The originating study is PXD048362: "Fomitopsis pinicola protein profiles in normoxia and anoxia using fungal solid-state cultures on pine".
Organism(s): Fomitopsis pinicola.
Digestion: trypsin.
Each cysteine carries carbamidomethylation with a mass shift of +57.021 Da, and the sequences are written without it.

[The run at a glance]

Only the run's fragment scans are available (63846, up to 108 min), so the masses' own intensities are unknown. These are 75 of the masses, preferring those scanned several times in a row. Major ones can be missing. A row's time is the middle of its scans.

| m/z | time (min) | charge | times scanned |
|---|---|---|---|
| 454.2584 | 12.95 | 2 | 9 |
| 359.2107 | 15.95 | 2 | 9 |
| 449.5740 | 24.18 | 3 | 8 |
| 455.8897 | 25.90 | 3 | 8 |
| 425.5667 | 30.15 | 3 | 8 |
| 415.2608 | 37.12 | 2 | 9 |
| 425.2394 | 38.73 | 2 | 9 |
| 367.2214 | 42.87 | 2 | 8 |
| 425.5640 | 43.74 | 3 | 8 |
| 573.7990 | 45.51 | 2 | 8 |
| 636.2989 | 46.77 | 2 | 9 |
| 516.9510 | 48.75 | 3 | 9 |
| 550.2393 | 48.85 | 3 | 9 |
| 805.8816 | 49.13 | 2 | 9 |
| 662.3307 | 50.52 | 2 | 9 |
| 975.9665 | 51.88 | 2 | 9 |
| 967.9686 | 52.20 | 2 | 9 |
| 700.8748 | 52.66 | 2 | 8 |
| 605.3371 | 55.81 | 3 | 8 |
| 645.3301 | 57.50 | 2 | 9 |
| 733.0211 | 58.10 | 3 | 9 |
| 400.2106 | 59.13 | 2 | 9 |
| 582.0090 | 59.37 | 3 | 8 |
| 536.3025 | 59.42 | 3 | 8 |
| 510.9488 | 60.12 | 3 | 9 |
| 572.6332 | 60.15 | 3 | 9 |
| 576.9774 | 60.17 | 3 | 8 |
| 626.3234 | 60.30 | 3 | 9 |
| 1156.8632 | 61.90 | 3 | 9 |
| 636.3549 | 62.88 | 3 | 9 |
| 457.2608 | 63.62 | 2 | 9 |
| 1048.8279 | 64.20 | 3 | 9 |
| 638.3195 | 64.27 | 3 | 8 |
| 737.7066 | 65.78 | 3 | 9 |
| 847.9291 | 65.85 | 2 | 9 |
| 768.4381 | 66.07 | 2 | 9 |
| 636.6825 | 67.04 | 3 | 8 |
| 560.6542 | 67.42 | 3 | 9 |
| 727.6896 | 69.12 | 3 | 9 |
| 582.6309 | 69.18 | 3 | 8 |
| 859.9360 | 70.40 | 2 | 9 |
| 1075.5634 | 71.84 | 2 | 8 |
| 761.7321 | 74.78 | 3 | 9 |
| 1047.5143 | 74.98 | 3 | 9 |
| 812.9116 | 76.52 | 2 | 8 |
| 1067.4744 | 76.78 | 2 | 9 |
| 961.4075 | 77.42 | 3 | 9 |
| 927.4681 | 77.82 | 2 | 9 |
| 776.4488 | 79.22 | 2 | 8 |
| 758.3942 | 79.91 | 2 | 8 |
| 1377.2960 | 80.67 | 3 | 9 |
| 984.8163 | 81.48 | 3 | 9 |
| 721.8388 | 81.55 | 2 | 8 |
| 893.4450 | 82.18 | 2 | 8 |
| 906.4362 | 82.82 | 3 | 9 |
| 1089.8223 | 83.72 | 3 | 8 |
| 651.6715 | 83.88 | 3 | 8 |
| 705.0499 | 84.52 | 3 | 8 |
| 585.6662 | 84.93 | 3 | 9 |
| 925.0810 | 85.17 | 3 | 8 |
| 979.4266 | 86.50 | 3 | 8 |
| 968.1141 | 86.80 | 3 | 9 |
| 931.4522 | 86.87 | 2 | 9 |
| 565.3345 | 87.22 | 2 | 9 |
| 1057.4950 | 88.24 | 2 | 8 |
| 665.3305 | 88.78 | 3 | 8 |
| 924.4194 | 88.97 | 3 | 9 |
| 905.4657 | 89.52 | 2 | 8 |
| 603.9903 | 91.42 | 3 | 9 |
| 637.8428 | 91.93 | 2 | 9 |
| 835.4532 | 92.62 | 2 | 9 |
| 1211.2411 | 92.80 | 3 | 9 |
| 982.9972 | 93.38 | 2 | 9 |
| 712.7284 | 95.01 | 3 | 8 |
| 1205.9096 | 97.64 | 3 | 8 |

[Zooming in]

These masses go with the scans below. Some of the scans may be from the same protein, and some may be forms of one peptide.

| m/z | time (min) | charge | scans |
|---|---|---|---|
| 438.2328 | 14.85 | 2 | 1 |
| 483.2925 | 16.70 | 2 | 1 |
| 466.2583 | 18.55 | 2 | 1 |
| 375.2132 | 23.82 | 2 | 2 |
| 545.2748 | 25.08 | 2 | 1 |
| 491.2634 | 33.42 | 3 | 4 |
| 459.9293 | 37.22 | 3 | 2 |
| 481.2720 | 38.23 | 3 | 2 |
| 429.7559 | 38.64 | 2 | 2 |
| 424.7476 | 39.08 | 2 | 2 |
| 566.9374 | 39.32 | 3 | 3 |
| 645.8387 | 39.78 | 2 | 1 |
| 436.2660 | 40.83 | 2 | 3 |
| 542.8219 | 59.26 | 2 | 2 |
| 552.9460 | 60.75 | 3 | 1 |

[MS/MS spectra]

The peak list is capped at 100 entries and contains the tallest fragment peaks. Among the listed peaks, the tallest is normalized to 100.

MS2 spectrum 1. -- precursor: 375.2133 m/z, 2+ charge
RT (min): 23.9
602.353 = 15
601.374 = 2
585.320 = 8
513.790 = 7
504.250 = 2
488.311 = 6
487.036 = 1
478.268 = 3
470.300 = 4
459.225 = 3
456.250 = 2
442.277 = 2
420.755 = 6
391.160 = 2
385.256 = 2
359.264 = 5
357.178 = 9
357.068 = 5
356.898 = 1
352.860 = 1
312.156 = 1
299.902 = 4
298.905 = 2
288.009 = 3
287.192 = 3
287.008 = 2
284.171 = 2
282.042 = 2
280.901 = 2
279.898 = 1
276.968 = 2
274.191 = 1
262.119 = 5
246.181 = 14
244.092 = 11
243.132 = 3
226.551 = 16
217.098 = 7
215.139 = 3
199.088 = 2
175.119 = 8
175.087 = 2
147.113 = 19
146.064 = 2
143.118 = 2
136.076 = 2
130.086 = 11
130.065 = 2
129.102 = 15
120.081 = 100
Fragment matches:
147.113  y1 +K
246.181  y2 +V
359.264  y3 +L
488.311  y4 +E
602.353  y6 +GG
262.119  b3 +FGG
391.160  b4 +E
504.250  b5 +L
129.102  y1-H2O
130.086  y1-NH3
470.300  y4-H2O
585.320  y6-NH3
215.139  internal EL-CO
243.132  internal EL
244.092  internal GGE
357.178  internal GGEL
120.081  imm. F
Candidate: FGGELVK
Confidence: 0.95

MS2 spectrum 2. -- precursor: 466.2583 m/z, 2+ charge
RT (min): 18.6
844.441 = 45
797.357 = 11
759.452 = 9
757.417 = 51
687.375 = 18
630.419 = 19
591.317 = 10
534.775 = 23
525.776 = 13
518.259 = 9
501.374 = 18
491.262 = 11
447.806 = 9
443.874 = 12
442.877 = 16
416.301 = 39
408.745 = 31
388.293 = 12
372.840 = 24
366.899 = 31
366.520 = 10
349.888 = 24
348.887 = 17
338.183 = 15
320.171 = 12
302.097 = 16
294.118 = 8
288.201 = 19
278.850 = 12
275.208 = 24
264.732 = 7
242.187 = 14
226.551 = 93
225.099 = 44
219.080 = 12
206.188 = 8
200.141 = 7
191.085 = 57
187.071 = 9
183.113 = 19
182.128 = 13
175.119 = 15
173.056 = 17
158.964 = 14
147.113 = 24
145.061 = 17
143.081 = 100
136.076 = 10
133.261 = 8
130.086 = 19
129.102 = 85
Fragment matches:
147.113  y1 +K
275.208  y2 +K
388.293  y3 +L
501.374  y4 +L
630.419  y5 +E
759.452  y6 +E
408.745  y7++ +G
173.056  b2 +DG
302.097  b3 +E
129.102  y1-H2O
130.086  y1-NH3
145.061  a2
Candidate: DGEELLKK
Confidence: 0.99

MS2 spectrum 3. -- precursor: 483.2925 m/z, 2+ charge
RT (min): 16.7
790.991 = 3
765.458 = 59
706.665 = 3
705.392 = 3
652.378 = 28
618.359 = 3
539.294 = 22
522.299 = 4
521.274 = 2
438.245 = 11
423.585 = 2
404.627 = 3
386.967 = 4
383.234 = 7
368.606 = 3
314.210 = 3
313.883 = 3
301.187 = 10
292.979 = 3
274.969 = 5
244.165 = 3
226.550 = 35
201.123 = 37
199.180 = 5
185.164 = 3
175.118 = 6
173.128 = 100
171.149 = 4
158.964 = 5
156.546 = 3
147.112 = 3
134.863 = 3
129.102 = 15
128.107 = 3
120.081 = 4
Fragment matches:
147.112  y1 +K
244.165  y2 +P
301.187  y3 +G
438.245  y4 +H
539.294  y5 +T
652.378  y6 +I
765.458  y7 +I
383.234  y7++
201.123  b2 +TV
314.210  b3 +I
129.102  y1-H2O
173.128  a2
Candidate: TVIITHGPK
Confidence: 0.99

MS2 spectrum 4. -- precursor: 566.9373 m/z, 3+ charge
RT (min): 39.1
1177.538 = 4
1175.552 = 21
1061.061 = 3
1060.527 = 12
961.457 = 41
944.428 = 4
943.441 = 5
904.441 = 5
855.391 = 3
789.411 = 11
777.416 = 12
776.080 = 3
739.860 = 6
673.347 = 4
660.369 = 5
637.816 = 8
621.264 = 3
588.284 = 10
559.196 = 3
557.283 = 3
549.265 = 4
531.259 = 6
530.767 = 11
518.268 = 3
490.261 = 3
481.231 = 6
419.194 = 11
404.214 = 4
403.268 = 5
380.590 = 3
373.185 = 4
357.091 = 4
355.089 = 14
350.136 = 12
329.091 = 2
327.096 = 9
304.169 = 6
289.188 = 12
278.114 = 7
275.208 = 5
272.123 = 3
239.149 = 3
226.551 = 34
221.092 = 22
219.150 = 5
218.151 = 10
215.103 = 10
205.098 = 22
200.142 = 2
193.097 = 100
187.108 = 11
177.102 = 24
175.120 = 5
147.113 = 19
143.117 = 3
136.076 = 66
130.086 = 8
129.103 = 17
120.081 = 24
Fragment matches:
147.113  y1 +K
275.208  y2 +K
403.268  y3 +Q
660.369  y5 +EQ
789.411  y6 +E
904.441  y7 +D
961.457  y8 +G
481.231  y8++
1060.527  y9 +V
530.767  y9++
1175.552  y10 +D
588.284  y10++
637.816  y11++ +V
739.860  y13++ +GF
221.092  b2 +GY
278.114  b3 +G
129.103  y1-H2O
130.086  y1-NH3
943.441  y8-H2O
944.428  y8-NH3
621.264  b6-H2O
193.097  a2
177.102  internal GF-CO
187.108  internal VD-CO
205.098  internal GF
215.103  internal VD
272.123  internal DVG
419.194  internal GFVD
120.081  imm. F
136.076  imm. Y
Candidate: GYGFVDVGDEEQQKK
Confidence: 0.99

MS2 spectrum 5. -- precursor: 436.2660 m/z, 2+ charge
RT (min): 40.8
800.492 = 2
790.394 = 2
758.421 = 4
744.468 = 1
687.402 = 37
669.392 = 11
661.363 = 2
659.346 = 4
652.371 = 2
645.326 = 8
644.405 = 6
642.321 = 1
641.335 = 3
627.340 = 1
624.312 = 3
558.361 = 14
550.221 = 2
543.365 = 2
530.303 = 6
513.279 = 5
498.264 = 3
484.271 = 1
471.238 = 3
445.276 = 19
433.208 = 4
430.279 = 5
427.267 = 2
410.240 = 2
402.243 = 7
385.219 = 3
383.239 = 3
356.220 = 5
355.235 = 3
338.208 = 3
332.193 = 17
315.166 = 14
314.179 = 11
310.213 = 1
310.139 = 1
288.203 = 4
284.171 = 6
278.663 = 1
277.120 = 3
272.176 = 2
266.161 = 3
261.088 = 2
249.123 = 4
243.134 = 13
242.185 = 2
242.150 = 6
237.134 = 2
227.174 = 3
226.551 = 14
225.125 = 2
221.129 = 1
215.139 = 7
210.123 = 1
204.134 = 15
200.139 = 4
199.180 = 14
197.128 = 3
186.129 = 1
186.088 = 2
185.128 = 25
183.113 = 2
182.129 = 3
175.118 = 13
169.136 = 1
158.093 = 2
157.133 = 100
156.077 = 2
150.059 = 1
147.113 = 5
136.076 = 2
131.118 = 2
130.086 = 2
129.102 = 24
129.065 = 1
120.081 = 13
Fragment matches:
147.113  y1 +K
204.134  y2 +G
332.193  y3 +Q
445.276  y4 +L
558.361  y5 +L
687.402  y6 +E
800.492  y7 +I
185.128  b2 +AI
129.102  y1-H2O
130.086  y1-NH3
314.179  y3-H2O
315.166  y3-NH3
427.267  y4-H2O
669.392  y6-H2O
157.133  a2
158.093  internal QG-CO
186.088  internal QG
199.180  internal LL-CO
215.139  internal IE-CO
225.125  internal IE-H2O
227.174  internal LL
242.150  internal LQ
243.134  internal IE
338.208  internal IEL-H2O
355.235  internal LLQ
356.220  internal IEL
186.129  b2 isotope
Candidate: AIELLQGK
Confidence: 0.99

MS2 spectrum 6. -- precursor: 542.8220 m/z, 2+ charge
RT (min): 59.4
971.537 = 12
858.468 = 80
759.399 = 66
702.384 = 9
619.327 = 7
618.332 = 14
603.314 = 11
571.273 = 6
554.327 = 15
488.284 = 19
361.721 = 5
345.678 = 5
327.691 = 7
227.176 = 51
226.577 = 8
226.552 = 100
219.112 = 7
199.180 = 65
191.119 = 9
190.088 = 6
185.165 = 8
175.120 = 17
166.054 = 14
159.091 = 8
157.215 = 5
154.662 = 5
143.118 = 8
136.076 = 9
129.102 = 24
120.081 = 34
Fragment matches:
175.120  y1 +R
488.284  y4 +LAE
603.314  y5 +D
702.384  y6 +V
759.399  y7 +G
858.468  y8 +V
971.537  y9 +L
227.176  b2 +IL
199.180  a2
Candidate: ILVGVDLAER
Confidence: 0.99

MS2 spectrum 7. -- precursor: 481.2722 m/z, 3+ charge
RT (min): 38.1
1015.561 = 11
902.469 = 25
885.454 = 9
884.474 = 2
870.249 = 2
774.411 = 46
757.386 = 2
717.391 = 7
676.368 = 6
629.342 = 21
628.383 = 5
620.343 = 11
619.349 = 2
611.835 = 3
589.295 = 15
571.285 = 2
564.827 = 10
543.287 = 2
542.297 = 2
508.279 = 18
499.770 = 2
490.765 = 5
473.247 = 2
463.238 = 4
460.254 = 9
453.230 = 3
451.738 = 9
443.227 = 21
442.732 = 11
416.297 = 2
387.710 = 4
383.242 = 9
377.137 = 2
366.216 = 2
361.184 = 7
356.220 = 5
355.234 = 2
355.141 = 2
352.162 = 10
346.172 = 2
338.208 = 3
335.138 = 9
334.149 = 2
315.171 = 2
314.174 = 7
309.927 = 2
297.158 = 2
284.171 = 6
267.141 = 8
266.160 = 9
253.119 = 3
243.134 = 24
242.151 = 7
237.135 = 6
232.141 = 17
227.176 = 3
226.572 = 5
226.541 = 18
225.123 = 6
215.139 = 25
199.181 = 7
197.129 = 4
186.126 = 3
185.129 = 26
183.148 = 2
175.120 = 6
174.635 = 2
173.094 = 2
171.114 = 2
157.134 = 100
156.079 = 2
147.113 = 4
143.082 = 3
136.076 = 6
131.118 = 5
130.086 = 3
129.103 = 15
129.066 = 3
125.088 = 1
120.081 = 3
Relative to scan 5, the neutral mass is about 570.28 Da heavier. Recurring here: that scan's b2. Moved by the same mass: scan 5's y1 to 717.391 (y6 here), y2 to 774.411 (y7 here), y3 to 902.469 (y8 here), y4 to 1015.561 (y9 here).
Fragment matches:
175.120  y1 +R
232.141  y2 +G
361.184  y3 +E
460.254  y4 +V
589.295  y5 +E
717.391  y6 +K
774.411  y7 +G
387.710  y7++
902.469  y8 +Q
451.738  y8++
1015.561  y9 +L
508.279  y9++
564.827  y10++ +L
629.342  y11++ +E
185.129  b2 +AI
314.174  b3 +E
443.227  y4-NH3
571.285  y5-H2O
757.386  y7-NH3
885.454  y8-NH3
442.732  y8-H2O++
499.770  y9-NH3++
620.343  y11-H2O++
157.134  a2
186.126  internal GK
199.181  internal LL-CO
215.139  internal IE-CO
225.123  internal IE-H2O
227.176  internal LL
242.151  internal LQ
243.134  internal IE
338.208  internal IEL-H2O
355.234  internal LLQ
356.220  internal IEL
Candidate: AIELLQGKEVEGR
Confidence: 0.99

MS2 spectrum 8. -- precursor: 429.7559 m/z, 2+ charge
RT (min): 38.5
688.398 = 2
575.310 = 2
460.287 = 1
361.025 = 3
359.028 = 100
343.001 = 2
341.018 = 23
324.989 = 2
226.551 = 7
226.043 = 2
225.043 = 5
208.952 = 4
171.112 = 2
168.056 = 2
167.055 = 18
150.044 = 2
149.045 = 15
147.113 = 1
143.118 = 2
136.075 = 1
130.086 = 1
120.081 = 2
Fragment matches:
460.287  y4
575.310  y5 +D
688.398  y6 +L
171.112  b2 +VA
143.118  a2
Candidate: VALDLATR
Confidence: 0.90

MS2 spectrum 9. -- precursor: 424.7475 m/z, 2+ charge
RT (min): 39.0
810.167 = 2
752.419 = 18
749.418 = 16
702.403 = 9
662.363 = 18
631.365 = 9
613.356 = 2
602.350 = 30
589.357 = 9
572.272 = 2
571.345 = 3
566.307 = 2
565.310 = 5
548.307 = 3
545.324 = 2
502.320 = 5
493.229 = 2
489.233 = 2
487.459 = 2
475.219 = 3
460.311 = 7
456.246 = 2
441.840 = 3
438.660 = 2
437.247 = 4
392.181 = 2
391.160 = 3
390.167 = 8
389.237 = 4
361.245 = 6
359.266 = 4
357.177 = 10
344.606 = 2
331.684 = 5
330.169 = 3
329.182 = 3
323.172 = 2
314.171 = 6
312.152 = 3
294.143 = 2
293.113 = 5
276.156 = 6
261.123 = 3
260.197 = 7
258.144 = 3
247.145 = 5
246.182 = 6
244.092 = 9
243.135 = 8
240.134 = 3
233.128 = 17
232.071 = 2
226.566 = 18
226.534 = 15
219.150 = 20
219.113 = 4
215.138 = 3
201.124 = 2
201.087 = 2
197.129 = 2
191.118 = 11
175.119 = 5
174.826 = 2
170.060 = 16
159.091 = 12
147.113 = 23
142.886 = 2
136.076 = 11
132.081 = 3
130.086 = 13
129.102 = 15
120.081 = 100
Against scan 1, the neutral mass is about 99.07 Da heavier. The peaks in common include that scan's y1, y2, y3 and y6.
Fragment matches:
147.113  y1 +K
246.182  y2 +V
359.266  y3 +L
545.324  y5 +GE
602.350  y6 +G
749.418  y7 +F
247.145  b2 +VF
129.102  y1-H2O
130.086  y1-NH3
219.150  a2
244.092  internal GGE
357.177  internal GGEL
391.160  internal FGGE
120.081  imm. F
Candidate: VFGGELVK
Confidence: 0.99

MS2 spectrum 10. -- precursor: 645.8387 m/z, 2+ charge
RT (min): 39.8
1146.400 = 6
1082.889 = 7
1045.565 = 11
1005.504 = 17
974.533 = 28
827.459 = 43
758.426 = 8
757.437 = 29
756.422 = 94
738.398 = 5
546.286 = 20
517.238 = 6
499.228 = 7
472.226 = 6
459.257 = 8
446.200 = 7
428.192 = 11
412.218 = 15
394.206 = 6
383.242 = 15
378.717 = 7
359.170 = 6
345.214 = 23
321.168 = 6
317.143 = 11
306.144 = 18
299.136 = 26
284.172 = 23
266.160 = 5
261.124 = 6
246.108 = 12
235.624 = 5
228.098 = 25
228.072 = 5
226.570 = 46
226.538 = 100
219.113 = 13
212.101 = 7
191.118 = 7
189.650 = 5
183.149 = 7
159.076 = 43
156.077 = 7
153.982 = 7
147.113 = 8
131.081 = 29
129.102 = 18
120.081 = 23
Fragment matches:
147.113  y1 +K
345.214  y3 +PT
459.257  y4 +N
546.286  y5 +S
756.422  y7 +PI
378.717  y7++
827.459  y8 +A
974.533  y9 +F
1045.565  y10 +A
159.076  b2 +SA
246.108  b3 +S
317.143  b4 +A
129.102  y1-H2O
228.098  b3-H2O
299.136  b4-H2O
446.200  b5-H2O
517.238  b6-H2O
131.081  a2
191.118  internal AF-CO
212.101  internal NP
219.113  internal AF
306.144  internal SAF
412.218  internal PISN
120.081  imm. F
Candidate: SASAFAPISNPTK
Confidence: 0.99

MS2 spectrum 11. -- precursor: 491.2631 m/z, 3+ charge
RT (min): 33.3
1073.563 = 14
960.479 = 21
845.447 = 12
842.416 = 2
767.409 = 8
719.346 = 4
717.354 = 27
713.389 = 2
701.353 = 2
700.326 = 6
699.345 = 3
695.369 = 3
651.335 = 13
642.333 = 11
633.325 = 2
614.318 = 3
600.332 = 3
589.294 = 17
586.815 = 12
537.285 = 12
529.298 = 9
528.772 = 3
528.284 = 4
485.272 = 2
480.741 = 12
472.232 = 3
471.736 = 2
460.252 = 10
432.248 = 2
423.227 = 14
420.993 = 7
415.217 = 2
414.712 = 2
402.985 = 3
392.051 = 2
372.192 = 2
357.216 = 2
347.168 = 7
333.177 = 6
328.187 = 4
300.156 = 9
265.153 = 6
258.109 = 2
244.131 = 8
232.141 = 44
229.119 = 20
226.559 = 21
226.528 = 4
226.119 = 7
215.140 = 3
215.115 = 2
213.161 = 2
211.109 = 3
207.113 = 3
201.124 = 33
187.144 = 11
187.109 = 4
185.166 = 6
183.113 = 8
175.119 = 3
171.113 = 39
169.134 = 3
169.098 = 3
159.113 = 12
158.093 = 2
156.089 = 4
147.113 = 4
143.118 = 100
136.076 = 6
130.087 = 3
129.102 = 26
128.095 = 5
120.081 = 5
Fragment matches:
175.119  y1 +R
232.141  y2 +G
347.168  y3 +D
460.252  y4 +L
589.294  y5 +E
717.354  y6 +Q
845.447  y7 +K
423.227  y7++
960.479  y8 +D
480.741  y8++
1073.563  y9 +L
537.285  y9++
586.815  y10++ +V
651.335  y11++ +E
171.113  b2 +AV
300.156  b3 +E
158.093  y1-NH3
215.115  y2-NH3
699.345  y6-H2O
700.326  y6-NH3
414.712  y7-NH3++
471.736  y8-H2O++
472.232  y8-NH3++
528.284  y9-H2O++
528.772  y9-NH3++
642.333  y11-H2O++
143.118  a2
185.166  internal VL-CO
201.124  internal VE-CO
211.109  internal VE-H2O
213.161  internal VL
229.119  internal VE
244.131  internal DK
258.109  internal QE
328.187  internal VEV
357.216  internal LDK
485.272  internal LDKQ
Candidate: AVEVLDKQELDGR
Confidence: 0.99

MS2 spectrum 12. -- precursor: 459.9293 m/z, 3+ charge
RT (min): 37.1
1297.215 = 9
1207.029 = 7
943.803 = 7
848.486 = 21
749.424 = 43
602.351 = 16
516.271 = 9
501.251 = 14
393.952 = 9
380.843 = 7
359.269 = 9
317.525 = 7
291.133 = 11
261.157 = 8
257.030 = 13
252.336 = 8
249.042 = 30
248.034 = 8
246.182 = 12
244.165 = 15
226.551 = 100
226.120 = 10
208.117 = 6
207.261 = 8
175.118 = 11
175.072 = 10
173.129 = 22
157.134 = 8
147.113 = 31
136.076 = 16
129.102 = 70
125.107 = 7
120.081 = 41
Compared with scan 9, the neutral mass is about 529.29 Da heavier. The peaks in common include scan 9's y1, y2, y3, y6 and y7.
Fragment matches:
147.113  y1 +K
246.182  y2 +V
359.269  y3 +L
602.351  y6 +GGE
749.424  y7 +F
848.486  y8 +V
129.102  y1-H2O
501.251  b10-H2O++
173.129  a2
120.081  imm. F
Candidate: LSSNKVFGGELVK
Confidence: 0.99

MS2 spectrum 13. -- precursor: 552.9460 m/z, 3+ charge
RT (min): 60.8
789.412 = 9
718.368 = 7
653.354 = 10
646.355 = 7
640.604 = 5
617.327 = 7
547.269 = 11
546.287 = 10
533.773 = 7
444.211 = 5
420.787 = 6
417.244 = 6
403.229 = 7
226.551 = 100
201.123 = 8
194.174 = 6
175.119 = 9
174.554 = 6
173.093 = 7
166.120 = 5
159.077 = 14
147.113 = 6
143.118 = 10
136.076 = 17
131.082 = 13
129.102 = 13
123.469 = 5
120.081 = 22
Fragment matches:
147.113  y1 +K
417.244  y4 +AAQ
546.287  y5 +E
617.327  y6 +A
718.368  y7 +T
789.412  y8 +A
159.077  b2 +SA
129.102  y1-H2O
131.082  a2
547.269  precursor-NH3+++
120.081  imm. F
136.076  imm. Y
Candidate: SAGYGFVSVATAEAAQK
Confidence: 0.90

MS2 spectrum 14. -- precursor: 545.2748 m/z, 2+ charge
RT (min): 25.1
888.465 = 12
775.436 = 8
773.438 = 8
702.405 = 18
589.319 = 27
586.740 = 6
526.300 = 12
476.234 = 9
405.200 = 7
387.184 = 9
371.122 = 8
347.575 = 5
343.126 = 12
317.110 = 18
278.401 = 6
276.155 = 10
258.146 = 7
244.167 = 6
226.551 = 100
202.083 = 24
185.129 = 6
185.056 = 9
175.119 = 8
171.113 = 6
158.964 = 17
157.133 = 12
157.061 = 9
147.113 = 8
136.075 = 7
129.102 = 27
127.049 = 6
Fragment matches:
147.113  y1 +K
276.155  y2 +E
405.200  y3 +E
476.234  y4 +A
589.319  y5 +L
702.405  y6 +I
773.438  y7 +A
888.465  y8 +D
202.083  b2 +SN
317.110  b3 +D
129.102  y1-H2O
258.146  y2-H2O
387.184  y3-H2O
185.056  b2-NH3
371.122  b4-NH3
157.133  internal AI-CO
185.129  internal AI
Candidate: SNDAILAEEK
Confidence: 0.99

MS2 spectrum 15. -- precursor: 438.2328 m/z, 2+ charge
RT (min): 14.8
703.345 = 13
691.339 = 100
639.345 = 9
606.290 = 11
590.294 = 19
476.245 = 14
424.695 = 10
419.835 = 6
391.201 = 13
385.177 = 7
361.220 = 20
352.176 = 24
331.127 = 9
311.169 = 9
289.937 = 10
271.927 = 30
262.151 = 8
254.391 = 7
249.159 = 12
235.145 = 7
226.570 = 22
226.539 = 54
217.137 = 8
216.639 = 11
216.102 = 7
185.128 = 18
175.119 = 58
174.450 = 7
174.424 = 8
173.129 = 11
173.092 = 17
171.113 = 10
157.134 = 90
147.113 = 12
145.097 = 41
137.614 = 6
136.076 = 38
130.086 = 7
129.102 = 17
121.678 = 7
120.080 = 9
Fragment matches:
175.119  y1 +R
262.151  y2 +S
361.220  y3 +V
476.245  y4 +D
590.294  y5 +N
691.339  y6 +T
185.128  b2 +AI
157.134  a2
331.127  internal TND
Candidate: AITNDVSR
Confidence: 0.99

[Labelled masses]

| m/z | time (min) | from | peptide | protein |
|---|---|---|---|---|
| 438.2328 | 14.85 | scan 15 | AITNDVSR | CDP-diacylglycerol--inositol 3-phosphatidyltransferase (S8FYI4) |
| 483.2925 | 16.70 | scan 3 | TVIITHGPK | Adenosine kinase (S8E7N0) |
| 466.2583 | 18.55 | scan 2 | DGEELLKK | Adenosine kinase (S8E7N0) |
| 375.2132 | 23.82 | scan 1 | FGGELVK | S-formylglutathione hydrolase (S8EG24) |
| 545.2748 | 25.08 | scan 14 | SNDAILAEEK | Adenosine kinase (S8E7N0) |
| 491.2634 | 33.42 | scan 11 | AVEVLDKQELDGR | RNA-binding domain-containing protein (S8FQL4) |
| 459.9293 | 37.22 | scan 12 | LSSNKVFGGELVK | S-formylglutathione hydrolase (S8EG24) |
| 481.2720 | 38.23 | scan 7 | AIELLQGKEVEGR | RNA-binding domain-containing protein (S8FQL4) |
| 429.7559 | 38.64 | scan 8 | VALDLATR | CDP-diacylglycerol--inositol 3-phosphatidyltransferase (S8FYI4) |
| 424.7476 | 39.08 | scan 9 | VFGGELVK | S-formylglutathione hydrolase (S8EG24) |
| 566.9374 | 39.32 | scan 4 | GYGFVDVGDEEQQKK | RNA-binding domain-containing protein (S8FQL4) |
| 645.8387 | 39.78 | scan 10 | SASAFAPISNPTK | S-formylglutathione hydrolase (S8EG24) |
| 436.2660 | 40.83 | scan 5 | AIELLQGK | RNA-binding domain-containing protein (S8FQL4) |
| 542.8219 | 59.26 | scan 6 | ILVGVDLAER | CDP-diacylglycerol--inositol 3-phosphatidyltransferase (S8FYI4) |
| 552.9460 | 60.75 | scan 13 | SAGYGFVSVATAEAAQK | RNA-binding domain-containing protein (S8FQL4) |

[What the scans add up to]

- Scans 1, 9, 10 and 12: 4 peptides of S-formylglutathione hydrolase (FOMPIDRAFT_150175, S8EG24, Fomitopsis schrenkii). These scans cover residues 7-19 and 175-187 of its 293 residues.
- Scans 2, 3 and 14: 3 peptides of Adenosine kinase (FOMPIDRAFT_1024210, S8E7N0, Fomitopsis schrenkii). These scans cover residues 20-27, 32-41 and 256-264 of its 345 residues.
- Scans 4, 5, 7, 11 and 13: 5 peptides of RNA-binding domain-containing protein (FOMPIDRAFT_1040339, S8FQL4, Fomitopsis schrenkii). These scans cover residues 68-97 and 274-301 of its 682 residues.
- Scans 6, 8 and 15: 3 peptides of CDP-diacylglycerol--inositol 3-phosphatidyltransferase (FOMPIDRAFT_1021196, S8FYI4, Fomitopsis schrenkii). These scans cover residues 22-29, 152-159 and 239-248 of its 262 residues.